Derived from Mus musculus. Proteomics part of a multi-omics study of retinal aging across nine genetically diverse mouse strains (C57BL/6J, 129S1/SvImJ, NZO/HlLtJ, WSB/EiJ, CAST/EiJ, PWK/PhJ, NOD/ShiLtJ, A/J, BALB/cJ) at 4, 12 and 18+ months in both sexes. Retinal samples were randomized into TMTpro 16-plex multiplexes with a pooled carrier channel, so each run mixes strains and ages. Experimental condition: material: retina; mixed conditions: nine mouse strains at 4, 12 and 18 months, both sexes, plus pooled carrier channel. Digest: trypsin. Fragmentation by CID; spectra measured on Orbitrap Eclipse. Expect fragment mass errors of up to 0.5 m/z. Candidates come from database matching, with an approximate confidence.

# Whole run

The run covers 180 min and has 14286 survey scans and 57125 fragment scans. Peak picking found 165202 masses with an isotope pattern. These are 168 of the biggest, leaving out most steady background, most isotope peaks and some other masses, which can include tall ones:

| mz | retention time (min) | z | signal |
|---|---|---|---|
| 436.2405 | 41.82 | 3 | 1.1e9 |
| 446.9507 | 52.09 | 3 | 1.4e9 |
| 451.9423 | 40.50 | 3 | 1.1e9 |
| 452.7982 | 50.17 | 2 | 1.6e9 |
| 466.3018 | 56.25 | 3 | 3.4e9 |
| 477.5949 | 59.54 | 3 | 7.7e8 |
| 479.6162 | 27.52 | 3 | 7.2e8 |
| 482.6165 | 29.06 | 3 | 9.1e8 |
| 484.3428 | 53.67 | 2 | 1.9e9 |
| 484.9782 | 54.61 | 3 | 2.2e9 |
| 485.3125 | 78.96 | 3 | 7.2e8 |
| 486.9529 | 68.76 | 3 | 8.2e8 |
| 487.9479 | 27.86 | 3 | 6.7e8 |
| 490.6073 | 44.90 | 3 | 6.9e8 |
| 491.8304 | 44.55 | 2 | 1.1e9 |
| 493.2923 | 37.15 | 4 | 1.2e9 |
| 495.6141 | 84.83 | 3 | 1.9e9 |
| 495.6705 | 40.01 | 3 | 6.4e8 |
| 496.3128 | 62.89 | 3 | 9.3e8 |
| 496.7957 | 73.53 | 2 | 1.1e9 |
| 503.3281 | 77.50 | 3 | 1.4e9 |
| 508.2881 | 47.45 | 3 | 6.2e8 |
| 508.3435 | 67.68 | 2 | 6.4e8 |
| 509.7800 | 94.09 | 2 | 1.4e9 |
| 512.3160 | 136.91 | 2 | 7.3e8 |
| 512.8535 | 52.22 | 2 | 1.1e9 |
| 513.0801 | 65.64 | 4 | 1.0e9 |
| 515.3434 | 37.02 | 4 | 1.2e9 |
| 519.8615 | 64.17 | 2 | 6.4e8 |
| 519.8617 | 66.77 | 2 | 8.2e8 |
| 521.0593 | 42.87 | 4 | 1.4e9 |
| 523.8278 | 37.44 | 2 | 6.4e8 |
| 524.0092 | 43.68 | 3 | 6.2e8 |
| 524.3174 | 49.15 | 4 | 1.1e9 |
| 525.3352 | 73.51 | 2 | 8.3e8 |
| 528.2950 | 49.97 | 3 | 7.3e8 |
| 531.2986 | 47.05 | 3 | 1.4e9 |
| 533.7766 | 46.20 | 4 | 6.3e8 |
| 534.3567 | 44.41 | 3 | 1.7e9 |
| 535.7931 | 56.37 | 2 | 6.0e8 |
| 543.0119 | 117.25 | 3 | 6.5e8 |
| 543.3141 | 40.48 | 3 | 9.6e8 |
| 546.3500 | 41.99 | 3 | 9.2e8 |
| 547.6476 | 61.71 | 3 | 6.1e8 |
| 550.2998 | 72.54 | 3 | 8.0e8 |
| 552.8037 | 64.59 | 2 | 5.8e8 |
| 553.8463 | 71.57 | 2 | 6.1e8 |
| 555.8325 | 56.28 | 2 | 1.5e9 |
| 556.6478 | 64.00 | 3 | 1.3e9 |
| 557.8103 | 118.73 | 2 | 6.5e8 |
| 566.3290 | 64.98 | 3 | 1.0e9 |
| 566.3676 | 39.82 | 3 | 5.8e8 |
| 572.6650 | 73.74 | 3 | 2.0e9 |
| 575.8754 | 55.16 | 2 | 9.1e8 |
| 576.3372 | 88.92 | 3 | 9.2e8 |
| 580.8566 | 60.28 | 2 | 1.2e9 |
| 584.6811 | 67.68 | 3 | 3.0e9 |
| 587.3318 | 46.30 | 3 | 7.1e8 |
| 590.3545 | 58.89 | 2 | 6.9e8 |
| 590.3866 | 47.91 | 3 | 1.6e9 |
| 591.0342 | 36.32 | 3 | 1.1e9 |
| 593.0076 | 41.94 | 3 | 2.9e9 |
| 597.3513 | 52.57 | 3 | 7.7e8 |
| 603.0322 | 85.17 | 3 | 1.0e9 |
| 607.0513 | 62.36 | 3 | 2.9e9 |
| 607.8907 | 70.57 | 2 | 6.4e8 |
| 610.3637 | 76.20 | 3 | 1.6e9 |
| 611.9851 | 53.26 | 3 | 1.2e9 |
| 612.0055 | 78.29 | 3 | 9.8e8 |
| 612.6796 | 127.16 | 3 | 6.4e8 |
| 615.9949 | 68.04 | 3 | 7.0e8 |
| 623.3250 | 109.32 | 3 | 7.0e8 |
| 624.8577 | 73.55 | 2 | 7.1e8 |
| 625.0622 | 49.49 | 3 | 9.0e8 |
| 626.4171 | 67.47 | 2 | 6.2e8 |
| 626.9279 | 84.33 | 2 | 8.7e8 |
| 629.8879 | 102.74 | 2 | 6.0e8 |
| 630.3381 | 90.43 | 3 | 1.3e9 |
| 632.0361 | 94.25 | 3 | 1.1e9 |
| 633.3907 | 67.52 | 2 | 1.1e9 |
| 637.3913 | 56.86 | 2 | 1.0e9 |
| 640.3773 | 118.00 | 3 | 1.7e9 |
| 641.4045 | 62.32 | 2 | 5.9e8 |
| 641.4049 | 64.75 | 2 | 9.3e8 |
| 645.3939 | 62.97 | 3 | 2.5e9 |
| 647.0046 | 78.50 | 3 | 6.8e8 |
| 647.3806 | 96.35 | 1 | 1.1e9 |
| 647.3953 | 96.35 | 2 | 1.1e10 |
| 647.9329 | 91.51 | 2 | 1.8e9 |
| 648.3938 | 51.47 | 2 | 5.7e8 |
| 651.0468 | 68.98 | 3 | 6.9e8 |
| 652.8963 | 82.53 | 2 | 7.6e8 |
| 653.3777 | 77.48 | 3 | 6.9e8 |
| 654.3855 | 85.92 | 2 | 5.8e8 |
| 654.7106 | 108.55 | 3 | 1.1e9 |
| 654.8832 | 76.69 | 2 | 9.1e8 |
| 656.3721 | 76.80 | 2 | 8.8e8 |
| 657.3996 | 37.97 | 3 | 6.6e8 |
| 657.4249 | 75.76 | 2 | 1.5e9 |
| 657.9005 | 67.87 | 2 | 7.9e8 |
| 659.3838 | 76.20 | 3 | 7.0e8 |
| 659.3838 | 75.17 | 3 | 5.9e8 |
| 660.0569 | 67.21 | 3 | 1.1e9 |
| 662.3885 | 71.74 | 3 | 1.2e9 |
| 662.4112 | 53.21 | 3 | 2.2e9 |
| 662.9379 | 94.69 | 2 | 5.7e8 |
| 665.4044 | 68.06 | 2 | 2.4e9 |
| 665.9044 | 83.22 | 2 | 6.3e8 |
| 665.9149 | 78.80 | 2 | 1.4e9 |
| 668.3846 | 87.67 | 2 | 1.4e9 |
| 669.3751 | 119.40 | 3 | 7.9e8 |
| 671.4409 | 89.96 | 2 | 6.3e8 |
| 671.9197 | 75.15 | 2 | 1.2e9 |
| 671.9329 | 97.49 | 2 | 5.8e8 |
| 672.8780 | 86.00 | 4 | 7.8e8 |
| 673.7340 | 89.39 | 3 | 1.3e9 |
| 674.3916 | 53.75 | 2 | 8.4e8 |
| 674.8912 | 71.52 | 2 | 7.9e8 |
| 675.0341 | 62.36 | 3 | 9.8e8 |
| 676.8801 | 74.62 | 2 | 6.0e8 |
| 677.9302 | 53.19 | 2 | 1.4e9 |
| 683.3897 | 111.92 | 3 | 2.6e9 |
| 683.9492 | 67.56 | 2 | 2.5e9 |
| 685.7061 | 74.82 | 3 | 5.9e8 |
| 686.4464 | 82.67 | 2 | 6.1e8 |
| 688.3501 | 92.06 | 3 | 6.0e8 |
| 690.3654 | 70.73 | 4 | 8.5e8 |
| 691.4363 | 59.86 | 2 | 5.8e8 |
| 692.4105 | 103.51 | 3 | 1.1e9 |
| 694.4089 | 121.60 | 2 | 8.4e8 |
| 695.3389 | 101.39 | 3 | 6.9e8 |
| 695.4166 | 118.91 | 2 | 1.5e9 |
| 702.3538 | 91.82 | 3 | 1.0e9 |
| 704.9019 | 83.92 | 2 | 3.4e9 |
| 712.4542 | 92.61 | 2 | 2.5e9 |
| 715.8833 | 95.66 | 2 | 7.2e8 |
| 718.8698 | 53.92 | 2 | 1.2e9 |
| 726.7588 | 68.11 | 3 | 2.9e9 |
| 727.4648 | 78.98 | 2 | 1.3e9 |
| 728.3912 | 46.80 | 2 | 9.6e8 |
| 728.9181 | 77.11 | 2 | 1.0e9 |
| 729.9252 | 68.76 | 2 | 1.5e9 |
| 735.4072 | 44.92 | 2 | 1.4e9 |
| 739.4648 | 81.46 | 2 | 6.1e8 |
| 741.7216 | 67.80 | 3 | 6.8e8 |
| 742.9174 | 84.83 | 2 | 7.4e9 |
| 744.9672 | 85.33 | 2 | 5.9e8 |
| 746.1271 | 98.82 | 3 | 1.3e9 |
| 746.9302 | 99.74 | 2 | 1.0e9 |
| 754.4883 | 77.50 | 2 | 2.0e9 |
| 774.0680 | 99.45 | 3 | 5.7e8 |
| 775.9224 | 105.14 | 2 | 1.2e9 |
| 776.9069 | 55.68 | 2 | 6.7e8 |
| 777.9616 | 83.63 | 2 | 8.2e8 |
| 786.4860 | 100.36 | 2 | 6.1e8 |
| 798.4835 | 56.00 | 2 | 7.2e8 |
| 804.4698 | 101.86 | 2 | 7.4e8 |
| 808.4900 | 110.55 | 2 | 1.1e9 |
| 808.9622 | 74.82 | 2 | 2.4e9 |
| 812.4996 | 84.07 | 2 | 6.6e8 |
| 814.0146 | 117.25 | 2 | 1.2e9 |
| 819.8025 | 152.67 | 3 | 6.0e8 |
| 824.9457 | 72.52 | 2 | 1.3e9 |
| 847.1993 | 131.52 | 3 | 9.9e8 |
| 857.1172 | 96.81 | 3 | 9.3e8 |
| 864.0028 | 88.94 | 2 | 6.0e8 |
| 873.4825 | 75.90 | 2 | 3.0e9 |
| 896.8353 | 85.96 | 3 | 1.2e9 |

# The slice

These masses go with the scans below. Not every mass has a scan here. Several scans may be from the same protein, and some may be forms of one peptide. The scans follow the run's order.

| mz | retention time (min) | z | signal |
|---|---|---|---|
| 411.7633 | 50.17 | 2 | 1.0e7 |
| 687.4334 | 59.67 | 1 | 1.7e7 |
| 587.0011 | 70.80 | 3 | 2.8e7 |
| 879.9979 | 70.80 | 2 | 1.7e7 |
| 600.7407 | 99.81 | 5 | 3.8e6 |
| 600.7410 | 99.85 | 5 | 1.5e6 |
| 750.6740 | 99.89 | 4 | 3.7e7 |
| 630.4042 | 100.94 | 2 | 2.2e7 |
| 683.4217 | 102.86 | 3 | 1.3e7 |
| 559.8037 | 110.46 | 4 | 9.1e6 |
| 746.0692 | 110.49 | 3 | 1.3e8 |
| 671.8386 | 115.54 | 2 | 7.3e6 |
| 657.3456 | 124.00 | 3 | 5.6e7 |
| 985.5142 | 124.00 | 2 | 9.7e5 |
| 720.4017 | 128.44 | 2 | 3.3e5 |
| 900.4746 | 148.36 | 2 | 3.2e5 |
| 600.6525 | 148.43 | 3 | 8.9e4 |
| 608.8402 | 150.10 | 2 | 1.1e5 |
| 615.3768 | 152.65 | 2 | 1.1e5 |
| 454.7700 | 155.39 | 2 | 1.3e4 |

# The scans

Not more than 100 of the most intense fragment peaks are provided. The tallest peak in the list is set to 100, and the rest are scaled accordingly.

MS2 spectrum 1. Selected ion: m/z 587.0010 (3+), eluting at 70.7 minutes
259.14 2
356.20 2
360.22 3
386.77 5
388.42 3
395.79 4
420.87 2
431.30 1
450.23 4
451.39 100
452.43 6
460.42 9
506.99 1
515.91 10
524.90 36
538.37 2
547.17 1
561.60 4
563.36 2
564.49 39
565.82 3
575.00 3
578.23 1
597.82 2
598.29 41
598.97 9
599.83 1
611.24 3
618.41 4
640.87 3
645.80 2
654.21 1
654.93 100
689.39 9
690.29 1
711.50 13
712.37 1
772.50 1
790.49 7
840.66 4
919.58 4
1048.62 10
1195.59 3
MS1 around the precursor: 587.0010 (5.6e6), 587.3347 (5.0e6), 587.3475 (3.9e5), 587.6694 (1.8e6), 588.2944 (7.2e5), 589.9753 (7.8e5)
Rank 1: (+304.21)-NAGAATEEFIK(+304.21) (confidence 99%)
Peak labels: y1+ at 451.39; y2+ at 564.49; y3+ at 711.50; y3++ at 356.20; y4+ at 840.66; y4++ at 420.87; b4+ at 618.41; b5+ at 689.39; b6+ at 790.49; b6++ at 395.79; b7+ at 919.58; b7++ at 460.42; b8+ at 1048.62; b8++ at 524.90; b9+ at 1195.59; b9++ at 598.29; b10++ at 654.93; b6-H2O++ at 386.77; b8-H2O++ at 515.91; y1+ 13C at 452.43; b5+ 13C at 690.29; y3+ 13C at 712.37

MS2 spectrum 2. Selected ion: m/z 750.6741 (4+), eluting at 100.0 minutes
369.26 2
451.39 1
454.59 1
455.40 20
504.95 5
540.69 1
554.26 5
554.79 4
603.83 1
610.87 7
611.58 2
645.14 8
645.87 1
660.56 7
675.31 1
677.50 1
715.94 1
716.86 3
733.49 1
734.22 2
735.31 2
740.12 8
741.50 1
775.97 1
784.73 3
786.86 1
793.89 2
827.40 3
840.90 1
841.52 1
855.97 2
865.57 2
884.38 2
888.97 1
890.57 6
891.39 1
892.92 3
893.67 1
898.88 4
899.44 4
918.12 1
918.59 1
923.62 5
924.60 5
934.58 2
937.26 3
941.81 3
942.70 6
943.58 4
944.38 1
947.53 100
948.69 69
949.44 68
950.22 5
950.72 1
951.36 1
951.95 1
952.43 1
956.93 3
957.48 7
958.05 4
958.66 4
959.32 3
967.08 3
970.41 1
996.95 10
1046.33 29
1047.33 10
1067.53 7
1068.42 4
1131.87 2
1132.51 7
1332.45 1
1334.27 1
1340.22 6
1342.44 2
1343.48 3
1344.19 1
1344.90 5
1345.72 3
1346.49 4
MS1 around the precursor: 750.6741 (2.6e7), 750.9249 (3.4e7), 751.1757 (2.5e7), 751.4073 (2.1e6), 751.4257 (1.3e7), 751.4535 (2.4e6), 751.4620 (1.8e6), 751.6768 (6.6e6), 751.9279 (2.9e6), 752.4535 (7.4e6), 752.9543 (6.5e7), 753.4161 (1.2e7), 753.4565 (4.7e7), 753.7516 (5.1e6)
Rank 1: (+304.21)-K(+304.21)GDVVIVLTGWRPGSGFTNTMR (confidence 99%)
Peak labels: y10+ at 1067.53; y16++ at 890.57; y18++ at 996.95; y19++ at 1046.33; b3++ at 455.40; b4++ at 504.95; b6++ at 610.87; b7++ at 660.56; b12++ at 967.08; b12+++ at 645.14; y10+ 13C at 1068.42

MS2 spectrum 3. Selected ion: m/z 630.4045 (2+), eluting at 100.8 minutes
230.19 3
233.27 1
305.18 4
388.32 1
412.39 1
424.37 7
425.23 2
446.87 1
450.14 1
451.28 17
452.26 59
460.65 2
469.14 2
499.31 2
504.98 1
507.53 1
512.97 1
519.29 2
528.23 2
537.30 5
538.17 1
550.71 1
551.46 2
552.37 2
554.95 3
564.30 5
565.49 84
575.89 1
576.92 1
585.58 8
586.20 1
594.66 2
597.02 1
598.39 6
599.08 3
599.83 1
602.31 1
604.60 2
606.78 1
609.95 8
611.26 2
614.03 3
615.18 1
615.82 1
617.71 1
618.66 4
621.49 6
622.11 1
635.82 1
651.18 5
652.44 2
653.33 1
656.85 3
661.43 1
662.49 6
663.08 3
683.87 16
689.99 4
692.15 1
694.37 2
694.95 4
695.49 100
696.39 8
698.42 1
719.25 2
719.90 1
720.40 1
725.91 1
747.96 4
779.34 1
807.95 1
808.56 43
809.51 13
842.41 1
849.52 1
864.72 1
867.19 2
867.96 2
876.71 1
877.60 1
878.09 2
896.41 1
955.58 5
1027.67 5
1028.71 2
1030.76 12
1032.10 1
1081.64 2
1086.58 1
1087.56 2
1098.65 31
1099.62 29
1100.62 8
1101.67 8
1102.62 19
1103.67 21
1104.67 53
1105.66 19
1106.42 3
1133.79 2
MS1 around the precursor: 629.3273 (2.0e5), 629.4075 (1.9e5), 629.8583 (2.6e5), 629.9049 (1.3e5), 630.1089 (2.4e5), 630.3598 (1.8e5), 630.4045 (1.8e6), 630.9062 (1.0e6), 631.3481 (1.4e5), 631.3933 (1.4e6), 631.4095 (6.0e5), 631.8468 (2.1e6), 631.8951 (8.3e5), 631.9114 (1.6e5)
Rank 1: unassigned

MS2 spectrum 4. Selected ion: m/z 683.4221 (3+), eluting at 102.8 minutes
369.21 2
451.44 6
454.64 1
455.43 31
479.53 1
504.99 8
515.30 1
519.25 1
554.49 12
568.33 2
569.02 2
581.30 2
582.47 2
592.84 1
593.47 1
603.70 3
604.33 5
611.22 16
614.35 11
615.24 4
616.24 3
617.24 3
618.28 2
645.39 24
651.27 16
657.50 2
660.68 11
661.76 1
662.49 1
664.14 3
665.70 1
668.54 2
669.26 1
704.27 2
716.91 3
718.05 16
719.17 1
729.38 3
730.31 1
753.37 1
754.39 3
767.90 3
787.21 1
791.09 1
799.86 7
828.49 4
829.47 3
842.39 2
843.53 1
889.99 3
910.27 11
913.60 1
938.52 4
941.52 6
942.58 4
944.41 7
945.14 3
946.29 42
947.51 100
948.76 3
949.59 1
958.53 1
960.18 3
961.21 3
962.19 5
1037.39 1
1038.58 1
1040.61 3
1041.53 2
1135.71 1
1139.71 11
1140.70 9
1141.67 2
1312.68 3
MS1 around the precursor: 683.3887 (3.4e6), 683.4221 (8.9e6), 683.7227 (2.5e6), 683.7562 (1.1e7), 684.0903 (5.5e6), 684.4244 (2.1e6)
Compared with scan 2, this peptide measures about 951.42 Da lighter. Shared peaks include scan 2's b3++, b4++, b6++, b7++ and b12+++.
Rank 1: (+304.21)-K(+304.21)GDVVIVLTGWRP (confidence 99%)
Peak labels: y6+ at 729.38; y7+ at 828.49; y8+ at 941.52; y9+ at 1040.61; y10+ at 1139.71; b3++ at 455.43; b4++ at 504.99; b5++ at 554.49; b6++ at 611.22; b7++ at 660.68; b8++ at 716.91; b12+++ at 645.39; b7-H2O++ at 651.27; y6+ 13C at 730.31; y8+ 13C at 942.58; y9+ 13C at 1041.53; y10+ 13C at 1140.70

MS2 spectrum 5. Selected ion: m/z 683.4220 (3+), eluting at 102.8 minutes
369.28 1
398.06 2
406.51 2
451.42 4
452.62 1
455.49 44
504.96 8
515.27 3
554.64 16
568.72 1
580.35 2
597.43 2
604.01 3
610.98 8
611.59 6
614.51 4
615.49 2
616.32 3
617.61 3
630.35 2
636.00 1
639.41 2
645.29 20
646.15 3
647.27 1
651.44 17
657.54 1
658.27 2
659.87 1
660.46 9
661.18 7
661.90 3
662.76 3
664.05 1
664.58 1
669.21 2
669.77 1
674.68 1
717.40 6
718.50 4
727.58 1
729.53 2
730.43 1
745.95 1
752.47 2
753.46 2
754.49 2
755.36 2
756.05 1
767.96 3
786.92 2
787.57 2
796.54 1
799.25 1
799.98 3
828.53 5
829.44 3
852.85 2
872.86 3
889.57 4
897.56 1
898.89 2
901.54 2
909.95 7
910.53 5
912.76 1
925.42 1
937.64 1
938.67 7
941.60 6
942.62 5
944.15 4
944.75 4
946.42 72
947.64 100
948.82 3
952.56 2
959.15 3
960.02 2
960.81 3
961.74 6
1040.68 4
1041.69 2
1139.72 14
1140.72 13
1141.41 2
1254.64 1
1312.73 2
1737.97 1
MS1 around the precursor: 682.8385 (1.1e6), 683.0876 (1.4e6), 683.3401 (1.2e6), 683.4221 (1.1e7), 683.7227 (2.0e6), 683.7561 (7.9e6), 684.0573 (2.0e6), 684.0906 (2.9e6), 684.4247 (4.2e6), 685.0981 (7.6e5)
Same precursor as scan 4 and at about the same time. The peaks in common include scan 4's b6++, b7++, b12+++, y6+, y7+, y8+, y9+ and y10+.
Rank 1: (+304.21)-K(+304.21)GDVVIVLTGWRP (confidence 99%)
Peak labels: y4+ at 515.27; y5+ at 616.32; y6+ at 729.53; y7+ at 828.53; y8+ at 941.60; y9+ at 1040.68; y10+ at 1139.72; b3++ at 455.49; b4++ at 504.96; b5++ at 554.64; b6++ at 610.98; b7++ at 660.46; b12+++ at 645.29; b7-H2O++ at 651.44; y6+ 13C at 730.43; y7+ 13C at 829.44; y8+ 13C at 942.62; y9+ 13C at 1041.69

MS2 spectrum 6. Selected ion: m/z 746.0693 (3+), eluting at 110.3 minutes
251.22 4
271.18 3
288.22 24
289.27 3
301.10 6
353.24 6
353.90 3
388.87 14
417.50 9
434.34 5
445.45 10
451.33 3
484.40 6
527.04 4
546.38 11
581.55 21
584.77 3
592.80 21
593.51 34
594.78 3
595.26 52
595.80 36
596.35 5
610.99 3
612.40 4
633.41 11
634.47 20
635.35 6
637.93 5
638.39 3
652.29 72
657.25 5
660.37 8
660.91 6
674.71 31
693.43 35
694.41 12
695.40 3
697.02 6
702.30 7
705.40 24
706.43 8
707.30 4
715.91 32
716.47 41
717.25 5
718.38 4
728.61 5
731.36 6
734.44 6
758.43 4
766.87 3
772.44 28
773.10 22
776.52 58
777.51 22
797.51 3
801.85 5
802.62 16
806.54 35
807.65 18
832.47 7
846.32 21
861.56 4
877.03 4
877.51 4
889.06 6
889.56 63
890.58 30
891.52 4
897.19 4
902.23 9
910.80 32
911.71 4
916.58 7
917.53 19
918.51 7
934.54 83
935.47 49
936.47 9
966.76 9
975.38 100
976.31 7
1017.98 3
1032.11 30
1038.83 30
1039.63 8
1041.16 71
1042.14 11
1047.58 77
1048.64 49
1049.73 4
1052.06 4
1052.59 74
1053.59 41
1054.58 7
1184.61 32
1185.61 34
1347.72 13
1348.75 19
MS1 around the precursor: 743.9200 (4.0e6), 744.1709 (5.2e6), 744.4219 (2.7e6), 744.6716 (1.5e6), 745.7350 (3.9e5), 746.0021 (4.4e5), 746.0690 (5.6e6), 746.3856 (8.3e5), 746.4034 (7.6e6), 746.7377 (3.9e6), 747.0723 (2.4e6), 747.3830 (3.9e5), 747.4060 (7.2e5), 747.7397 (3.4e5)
Rank 1: (+304.21)-EAEAAIYHLQLFEELR (confidence 99%)
Peak labels: y2+ at 288.22; y4+ at 546.38; y5+ at 693.43; y6+ at 806.54; y7+ at 934.54; y8+ at 1047.58; y9+ at 1184.61; y9++ at 592.80; y10+ at 1347.72; y10++ at 674.71; y15++ at 902.23; b1+ at 434.34; b3+ at 634.47; b4+ at 705.40; b5+ at 776.52; b5++ at 388.87; b6+ at 889.56; b6++ at 445.45; b7+ at 1052.59; b8++ at 595.26; b9++ at 652.29; b10++ at 715.91; b11++ at 772.44; b12++ at 846.32; b13++ at 910.80; b14++ at 975.38; y2-NH3+ at 271.18; y7-H2O+ at 916.58; y7-NH3+ at 917.53; b5-H2O+ at 758.43; a6+ at 861.56; b3+ 13C at 635.35; y5+ 13C at 694.41; b4+ 13C at 706.43; b5+ 13C at 777.51; y6+ 13C at 807.65; b6+ 13C at 890.58; y7-NH3+ 13C at 918.51; y7+ 13C at 935.47; y8+ 13C at 1048.64; b7+ 13C at 1053.59

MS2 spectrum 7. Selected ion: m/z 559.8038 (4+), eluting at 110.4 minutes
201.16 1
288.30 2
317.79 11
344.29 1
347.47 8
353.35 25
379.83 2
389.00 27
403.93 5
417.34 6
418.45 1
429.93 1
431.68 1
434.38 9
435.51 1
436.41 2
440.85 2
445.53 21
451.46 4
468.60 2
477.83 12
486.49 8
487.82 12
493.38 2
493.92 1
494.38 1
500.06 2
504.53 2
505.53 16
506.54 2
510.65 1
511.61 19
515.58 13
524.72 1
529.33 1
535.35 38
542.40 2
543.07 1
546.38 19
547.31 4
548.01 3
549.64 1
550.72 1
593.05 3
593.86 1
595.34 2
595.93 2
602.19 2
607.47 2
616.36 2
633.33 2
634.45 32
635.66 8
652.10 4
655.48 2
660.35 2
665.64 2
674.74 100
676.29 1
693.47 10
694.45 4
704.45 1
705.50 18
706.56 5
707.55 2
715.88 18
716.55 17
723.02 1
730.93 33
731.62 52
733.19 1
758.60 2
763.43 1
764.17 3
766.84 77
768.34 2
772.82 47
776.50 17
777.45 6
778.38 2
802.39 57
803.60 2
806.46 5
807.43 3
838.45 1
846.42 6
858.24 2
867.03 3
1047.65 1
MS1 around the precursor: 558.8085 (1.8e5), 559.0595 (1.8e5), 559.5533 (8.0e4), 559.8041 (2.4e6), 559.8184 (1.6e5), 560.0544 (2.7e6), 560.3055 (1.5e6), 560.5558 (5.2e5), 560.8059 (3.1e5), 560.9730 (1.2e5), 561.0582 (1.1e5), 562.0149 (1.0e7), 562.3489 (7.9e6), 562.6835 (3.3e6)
Same neutral mass as scan 6, in a different charge state and at about the same time. The peaks in common include scan 6's b9++, b10++, b11++, y4+, y5+, y6+, y9++ and y10++.
Rank 1: (+304.21)-EAEAAIYHLQLFEELR (confidence 99%)
Peak labels: y3+ at 417.34; y4+ at 546.38; y5+ at 693.47; y5++ at 347.47; y6+ at 806.46; y6++ at 403.93; y9++ at 593.05; y10++ at 674.74; y11++ at 730.93; y11+++ at 487.82; y12++ at 766.84; y12+++ at 511.61; y13++ at 802.39; y13+++ at 535.35; b1+ at 434.38; b3+ at 634.45; b3++ at 317.79; b4+ at 705.50; b4++ at 353.35; b5+ at 776.50; b5++ at 389.00; b6++ at 445.53; b8++ at 595.34; b9++ at 652.10; b10++ at 715.88; b11++ at 772.82; y8-H2O++ at 515.58; y10-H2O++ at 665.64; b2+ or y12-H2O+++ at 505.53; y3+ 13C at 418.45; b1+ 13C at 435.51; y4+ 13C at 547.31; y5+ 13C at 694.45; b4+ 13C at 706.56; b5+ 13C at 777.45; y6+ 13C at 807.43

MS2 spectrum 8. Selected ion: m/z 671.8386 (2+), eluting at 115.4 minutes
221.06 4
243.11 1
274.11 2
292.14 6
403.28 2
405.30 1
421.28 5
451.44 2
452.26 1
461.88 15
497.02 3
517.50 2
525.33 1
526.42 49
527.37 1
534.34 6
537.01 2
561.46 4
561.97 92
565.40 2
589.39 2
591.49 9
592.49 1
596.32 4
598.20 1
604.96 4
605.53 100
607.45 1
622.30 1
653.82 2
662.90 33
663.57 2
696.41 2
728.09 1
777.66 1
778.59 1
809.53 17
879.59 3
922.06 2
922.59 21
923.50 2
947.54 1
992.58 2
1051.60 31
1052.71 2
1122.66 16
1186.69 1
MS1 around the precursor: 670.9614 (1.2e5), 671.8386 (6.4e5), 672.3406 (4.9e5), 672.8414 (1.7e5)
Rank 1: (+304.21)-FDEILEASD (confidence 99%)
Peak labels: y2+ at 221.06; y3+ at 292.14; y4+ at 421.28; y5+ at 534.34; b4+ at 809.53; b5+ at 922.59; b6+ at 1051.60; b7+ at 1122.66; y3-H2O+ at 274.11; parent-H2O++ at 662.90; b5+ 13C at 923.50; b6+ 13C at 1052.71

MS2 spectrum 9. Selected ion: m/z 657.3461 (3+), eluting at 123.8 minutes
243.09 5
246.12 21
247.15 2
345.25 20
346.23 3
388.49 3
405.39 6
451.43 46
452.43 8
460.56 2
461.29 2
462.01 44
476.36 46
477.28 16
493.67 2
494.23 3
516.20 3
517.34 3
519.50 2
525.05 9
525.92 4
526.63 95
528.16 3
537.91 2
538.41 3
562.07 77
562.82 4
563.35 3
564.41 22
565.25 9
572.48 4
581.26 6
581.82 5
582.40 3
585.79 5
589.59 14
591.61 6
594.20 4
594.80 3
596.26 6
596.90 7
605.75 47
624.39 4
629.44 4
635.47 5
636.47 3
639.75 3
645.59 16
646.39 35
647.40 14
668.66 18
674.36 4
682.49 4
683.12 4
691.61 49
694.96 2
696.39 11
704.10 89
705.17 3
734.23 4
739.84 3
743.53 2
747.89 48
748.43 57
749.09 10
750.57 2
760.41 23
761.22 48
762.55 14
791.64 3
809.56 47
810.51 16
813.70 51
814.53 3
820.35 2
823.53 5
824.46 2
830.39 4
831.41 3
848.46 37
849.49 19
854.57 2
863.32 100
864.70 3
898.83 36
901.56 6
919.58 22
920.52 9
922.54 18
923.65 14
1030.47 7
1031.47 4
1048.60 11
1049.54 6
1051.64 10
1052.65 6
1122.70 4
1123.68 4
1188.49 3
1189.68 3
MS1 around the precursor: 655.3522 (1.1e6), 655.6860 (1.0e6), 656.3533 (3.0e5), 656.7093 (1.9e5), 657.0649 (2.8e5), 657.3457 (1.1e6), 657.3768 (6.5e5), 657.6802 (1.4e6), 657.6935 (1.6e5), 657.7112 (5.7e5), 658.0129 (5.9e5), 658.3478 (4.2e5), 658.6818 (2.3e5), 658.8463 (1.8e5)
Compared with scan 8, the neutral mass is about 627.35 Da heavier. Recurring here: that scan's b4+, b5+, b6+ and b7+. Moved by the same mass: scan 8's y2+ to 848.46 (y8+ here), y3+ to 919.58 (y9+ here), y4+ to 1048.60 (y10+ here).
Rank 1: (+304.21)-FDEILEASDGIMVAR (confidence 99%)
Peak labels: y2+ at 246.12; y3+ at 345.25; y4+ at 476.36; y5+ at 589.59; y6+ at 646.39; y7+ at 761.22; y8+ at 848.46; y9+ at 919.58; y10+ at 1048.60; y10++ at 525.05; b3+ at 696.39; b4+ at 809.56; b5+ at 922.54; b6+ at 1051.64; b7+ at 1122.70; b7++ at 562.07; b8++ at 605.75; b10++ at 691.61; b11++ at 747.89; b12++ at 813.70; b13++ at 863.32; b14++ at 898.83; y4+ 13C at 477.28; y6+ 13C at 647.40; b4+ 13C at 810.51; y8+ 13C at 849.49; y9+ 13C at 920.52; y10+ 13C at 1049.54; b6+ 13C at 1052.65; b7+ 13C at 1123.68

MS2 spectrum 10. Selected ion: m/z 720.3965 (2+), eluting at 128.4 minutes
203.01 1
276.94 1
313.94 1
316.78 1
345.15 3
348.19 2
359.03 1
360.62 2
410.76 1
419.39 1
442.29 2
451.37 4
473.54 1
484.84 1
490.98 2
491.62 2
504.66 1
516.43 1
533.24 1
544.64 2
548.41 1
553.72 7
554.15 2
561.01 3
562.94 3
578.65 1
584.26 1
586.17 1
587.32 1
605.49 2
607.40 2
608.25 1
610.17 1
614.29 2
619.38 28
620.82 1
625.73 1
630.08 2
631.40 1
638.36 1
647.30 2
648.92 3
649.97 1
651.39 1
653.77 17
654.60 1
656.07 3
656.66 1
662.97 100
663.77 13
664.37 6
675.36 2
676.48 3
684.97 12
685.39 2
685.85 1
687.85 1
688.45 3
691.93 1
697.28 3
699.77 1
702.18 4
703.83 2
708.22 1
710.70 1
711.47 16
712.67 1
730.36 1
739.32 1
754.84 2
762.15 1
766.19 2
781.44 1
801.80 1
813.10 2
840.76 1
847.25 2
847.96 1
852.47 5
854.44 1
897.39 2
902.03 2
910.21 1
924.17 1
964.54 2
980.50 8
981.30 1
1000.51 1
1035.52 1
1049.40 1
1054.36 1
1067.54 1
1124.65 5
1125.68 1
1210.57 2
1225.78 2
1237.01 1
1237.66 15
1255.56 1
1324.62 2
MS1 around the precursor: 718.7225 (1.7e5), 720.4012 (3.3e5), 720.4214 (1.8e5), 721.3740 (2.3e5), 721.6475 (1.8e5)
Rank 1: (+304.21)-WFTIQSGLSP (confidence 90%)
Peak labels: b4+ at 852.47; b5+ at 980.50; b7+ at 1124.65; b8+ at 1237.66; b9+ at 1324.62; b5+ 13C at 981.30; b7+ 13C at 1125.68

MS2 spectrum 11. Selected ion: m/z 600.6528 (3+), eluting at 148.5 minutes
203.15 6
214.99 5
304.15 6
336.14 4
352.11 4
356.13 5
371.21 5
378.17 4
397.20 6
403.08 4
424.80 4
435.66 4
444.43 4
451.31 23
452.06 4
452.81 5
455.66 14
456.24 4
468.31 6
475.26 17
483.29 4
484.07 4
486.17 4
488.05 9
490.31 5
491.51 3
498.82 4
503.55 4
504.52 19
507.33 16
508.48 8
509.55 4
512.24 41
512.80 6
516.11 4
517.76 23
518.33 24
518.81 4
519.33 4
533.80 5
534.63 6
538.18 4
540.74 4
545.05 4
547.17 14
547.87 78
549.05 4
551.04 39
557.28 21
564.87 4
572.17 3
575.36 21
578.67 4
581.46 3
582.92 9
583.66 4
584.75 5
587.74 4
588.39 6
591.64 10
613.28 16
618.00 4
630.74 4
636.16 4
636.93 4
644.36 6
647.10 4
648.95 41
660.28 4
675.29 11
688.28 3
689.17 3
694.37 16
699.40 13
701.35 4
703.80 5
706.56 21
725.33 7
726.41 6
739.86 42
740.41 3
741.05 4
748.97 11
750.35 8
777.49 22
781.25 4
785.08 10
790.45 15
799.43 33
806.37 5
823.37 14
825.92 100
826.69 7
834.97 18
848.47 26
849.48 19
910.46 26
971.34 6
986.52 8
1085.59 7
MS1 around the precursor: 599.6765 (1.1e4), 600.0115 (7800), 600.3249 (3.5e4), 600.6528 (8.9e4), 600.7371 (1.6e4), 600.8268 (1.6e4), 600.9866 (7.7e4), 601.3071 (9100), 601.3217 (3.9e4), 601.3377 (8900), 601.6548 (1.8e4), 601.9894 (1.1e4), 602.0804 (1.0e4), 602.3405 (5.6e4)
Rank 1: (+304.21)-YSPEEIAMATVTAL (confidence 90%)
Peak labels: y2+ at 203.15; y6+ at 575.36; y7+ at 706.56; y8+ at 777.49; b1+ at 468.31; b5+ at 910.46; b6++ at 512.24; b7++ at 547.87; b8++ at 613.28; b9++ at 648.95; b10++ at 699.40; b11++ at 748.97; b12++ at 799.43; b13++ at 834.97; b11-H2O++ at 739.86; b12-H2O++ at 790.45; b13-H2O++ at 825.92

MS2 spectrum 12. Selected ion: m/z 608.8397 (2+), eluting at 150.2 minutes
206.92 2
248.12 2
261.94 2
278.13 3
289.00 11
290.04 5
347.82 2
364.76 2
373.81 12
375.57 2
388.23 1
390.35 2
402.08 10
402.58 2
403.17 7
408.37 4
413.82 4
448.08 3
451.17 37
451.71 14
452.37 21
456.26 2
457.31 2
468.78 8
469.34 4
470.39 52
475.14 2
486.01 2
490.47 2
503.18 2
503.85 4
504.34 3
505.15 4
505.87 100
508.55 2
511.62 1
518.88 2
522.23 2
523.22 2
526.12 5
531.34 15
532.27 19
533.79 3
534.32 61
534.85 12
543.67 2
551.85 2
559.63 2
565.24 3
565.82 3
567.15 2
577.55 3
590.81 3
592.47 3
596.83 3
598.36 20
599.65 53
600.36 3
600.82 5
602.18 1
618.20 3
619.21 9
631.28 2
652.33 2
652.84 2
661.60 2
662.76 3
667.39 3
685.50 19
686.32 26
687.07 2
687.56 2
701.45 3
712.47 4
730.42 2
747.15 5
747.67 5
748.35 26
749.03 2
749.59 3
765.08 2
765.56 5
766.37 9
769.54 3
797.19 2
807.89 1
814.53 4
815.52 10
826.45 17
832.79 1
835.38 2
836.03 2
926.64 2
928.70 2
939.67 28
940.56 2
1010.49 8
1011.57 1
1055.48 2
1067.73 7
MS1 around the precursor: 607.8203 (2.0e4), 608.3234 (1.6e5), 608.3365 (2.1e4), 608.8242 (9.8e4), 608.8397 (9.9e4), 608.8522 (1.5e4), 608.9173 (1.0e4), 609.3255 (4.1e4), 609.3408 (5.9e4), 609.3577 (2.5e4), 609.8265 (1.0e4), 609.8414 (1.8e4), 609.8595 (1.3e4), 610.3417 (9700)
Rank 1: (+304.21)-FLFGGLAGM (confidence 99%)
Peak labels: y3+ at 278.13; y7+ at 652.33; y8+ at 765.56; b1+ at 452.37; b3+ at 712.47; b4+ at 769.54; b5+ at 826.45; b6+ at 939.67; b8+ at 1067.73; parent-H2O++ at 599.65; b6+ 13C at 940.56

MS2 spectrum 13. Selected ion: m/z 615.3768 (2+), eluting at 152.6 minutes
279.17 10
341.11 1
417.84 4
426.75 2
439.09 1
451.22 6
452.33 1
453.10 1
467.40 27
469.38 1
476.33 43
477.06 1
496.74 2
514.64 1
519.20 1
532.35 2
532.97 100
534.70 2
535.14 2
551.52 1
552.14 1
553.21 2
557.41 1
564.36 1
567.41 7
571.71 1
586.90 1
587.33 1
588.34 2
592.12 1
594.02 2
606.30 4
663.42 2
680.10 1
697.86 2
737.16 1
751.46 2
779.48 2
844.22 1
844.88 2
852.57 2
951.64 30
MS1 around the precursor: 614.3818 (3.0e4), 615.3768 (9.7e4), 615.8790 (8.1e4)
Rank 1: (+304.21)-LGIYTVLF (confidence 75%) / something else (confidence 25%)
Peak labels: y2+ at 279.17; b3+ at 588.34; b4+ at 751.46; b5+ at 852.57; b6+ at 951.64; parent-H2O++ at 606.30

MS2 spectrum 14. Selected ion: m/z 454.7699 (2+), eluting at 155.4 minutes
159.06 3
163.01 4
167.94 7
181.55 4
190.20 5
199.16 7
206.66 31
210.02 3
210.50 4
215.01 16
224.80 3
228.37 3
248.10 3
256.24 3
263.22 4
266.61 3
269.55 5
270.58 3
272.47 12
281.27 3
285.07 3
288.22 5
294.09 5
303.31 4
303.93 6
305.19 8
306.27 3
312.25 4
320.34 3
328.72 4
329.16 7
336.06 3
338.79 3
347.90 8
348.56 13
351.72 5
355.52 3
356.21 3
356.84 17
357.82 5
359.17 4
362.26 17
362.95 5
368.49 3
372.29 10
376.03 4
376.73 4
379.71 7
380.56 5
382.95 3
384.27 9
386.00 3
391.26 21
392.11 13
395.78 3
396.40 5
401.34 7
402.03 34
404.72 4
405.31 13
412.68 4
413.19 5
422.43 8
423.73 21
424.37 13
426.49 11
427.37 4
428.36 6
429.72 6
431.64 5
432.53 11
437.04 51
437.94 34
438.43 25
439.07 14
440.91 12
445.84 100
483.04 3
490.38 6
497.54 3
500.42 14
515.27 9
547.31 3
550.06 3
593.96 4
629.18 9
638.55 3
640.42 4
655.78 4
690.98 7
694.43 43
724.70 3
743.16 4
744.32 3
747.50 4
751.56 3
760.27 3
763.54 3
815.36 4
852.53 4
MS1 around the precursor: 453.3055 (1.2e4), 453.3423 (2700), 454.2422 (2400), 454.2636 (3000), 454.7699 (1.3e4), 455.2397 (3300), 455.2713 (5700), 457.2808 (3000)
Rank 1: no peptide assigned

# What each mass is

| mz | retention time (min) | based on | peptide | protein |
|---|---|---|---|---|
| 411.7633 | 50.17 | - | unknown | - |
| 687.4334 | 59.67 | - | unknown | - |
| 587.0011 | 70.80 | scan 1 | (+304.21)-NAGAATEEFIK(+304.21) | Aldoc |
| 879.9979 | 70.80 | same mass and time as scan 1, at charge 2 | (+304.21)-NAGAATEEFIK(+304.21) | Aldoc |
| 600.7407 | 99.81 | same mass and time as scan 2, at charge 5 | (+304.21)-K(+304.21)GDVVIVLTGWRPGSGFTNTMR | Pkm |
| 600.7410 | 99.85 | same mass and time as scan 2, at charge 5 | (+304.21)-K(+304.21)GDVVIVLTGWRPGSGFTNTMR | Pkm |
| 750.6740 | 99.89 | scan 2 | (+304.21)-K(+304.21)GDVVIVLTGWRPGSGFTNTMR | Pkm |
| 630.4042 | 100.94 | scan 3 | unknown | - |
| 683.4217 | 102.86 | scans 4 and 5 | (+304.21)-K(+304.21)GDVVIVLTGWRP | Pkm |
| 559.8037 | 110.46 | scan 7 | (+304.21)-EAEAAIYHLQLFEELR | Pkm |
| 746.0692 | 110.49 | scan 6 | (+304.21)-EAEAAIYHLQLFEELR | Pkm |
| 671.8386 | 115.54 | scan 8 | (+304.21)-FDEILEASD | Pkm |
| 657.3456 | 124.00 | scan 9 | (+304.21)-FDEILEASDGIMVAR | Pkm |
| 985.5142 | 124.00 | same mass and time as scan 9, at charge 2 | (+304.21)-FDEILEASDGIMVAR | Pkm |
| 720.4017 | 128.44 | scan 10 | (+304.21)-WFTIQSGLSP | Tecpr1 |
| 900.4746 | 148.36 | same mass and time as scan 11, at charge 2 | (+304.21)-YSPEEIAMATVTAL | Aldoc |
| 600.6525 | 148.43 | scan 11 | (+304.21)-YSPEEIAMATVTAL | Aldoc |
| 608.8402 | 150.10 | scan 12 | (+304.21)-FLFGGLAGM | Slc25a11 |
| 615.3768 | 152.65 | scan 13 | (+304.21)-LGIYTVLF (uncertain) | Slc25a11, if the peptide is right |
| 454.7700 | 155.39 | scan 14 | unknown | - |

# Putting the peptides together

- Scans 1 and 11: 2 peptides of Fructose-bisphosphate aldolase C (Aldoc, P05063). These scans cover residues 244-257 and 320-330 of its 363 residues.
- Scans 2, 4, 5, 6, 7, 8 and 9: 5 peptides of Pyruvate kinase PKM (Pkm, P52480). These scans cover residues 280-294, 384-399 and 505-526 of its 531 residues.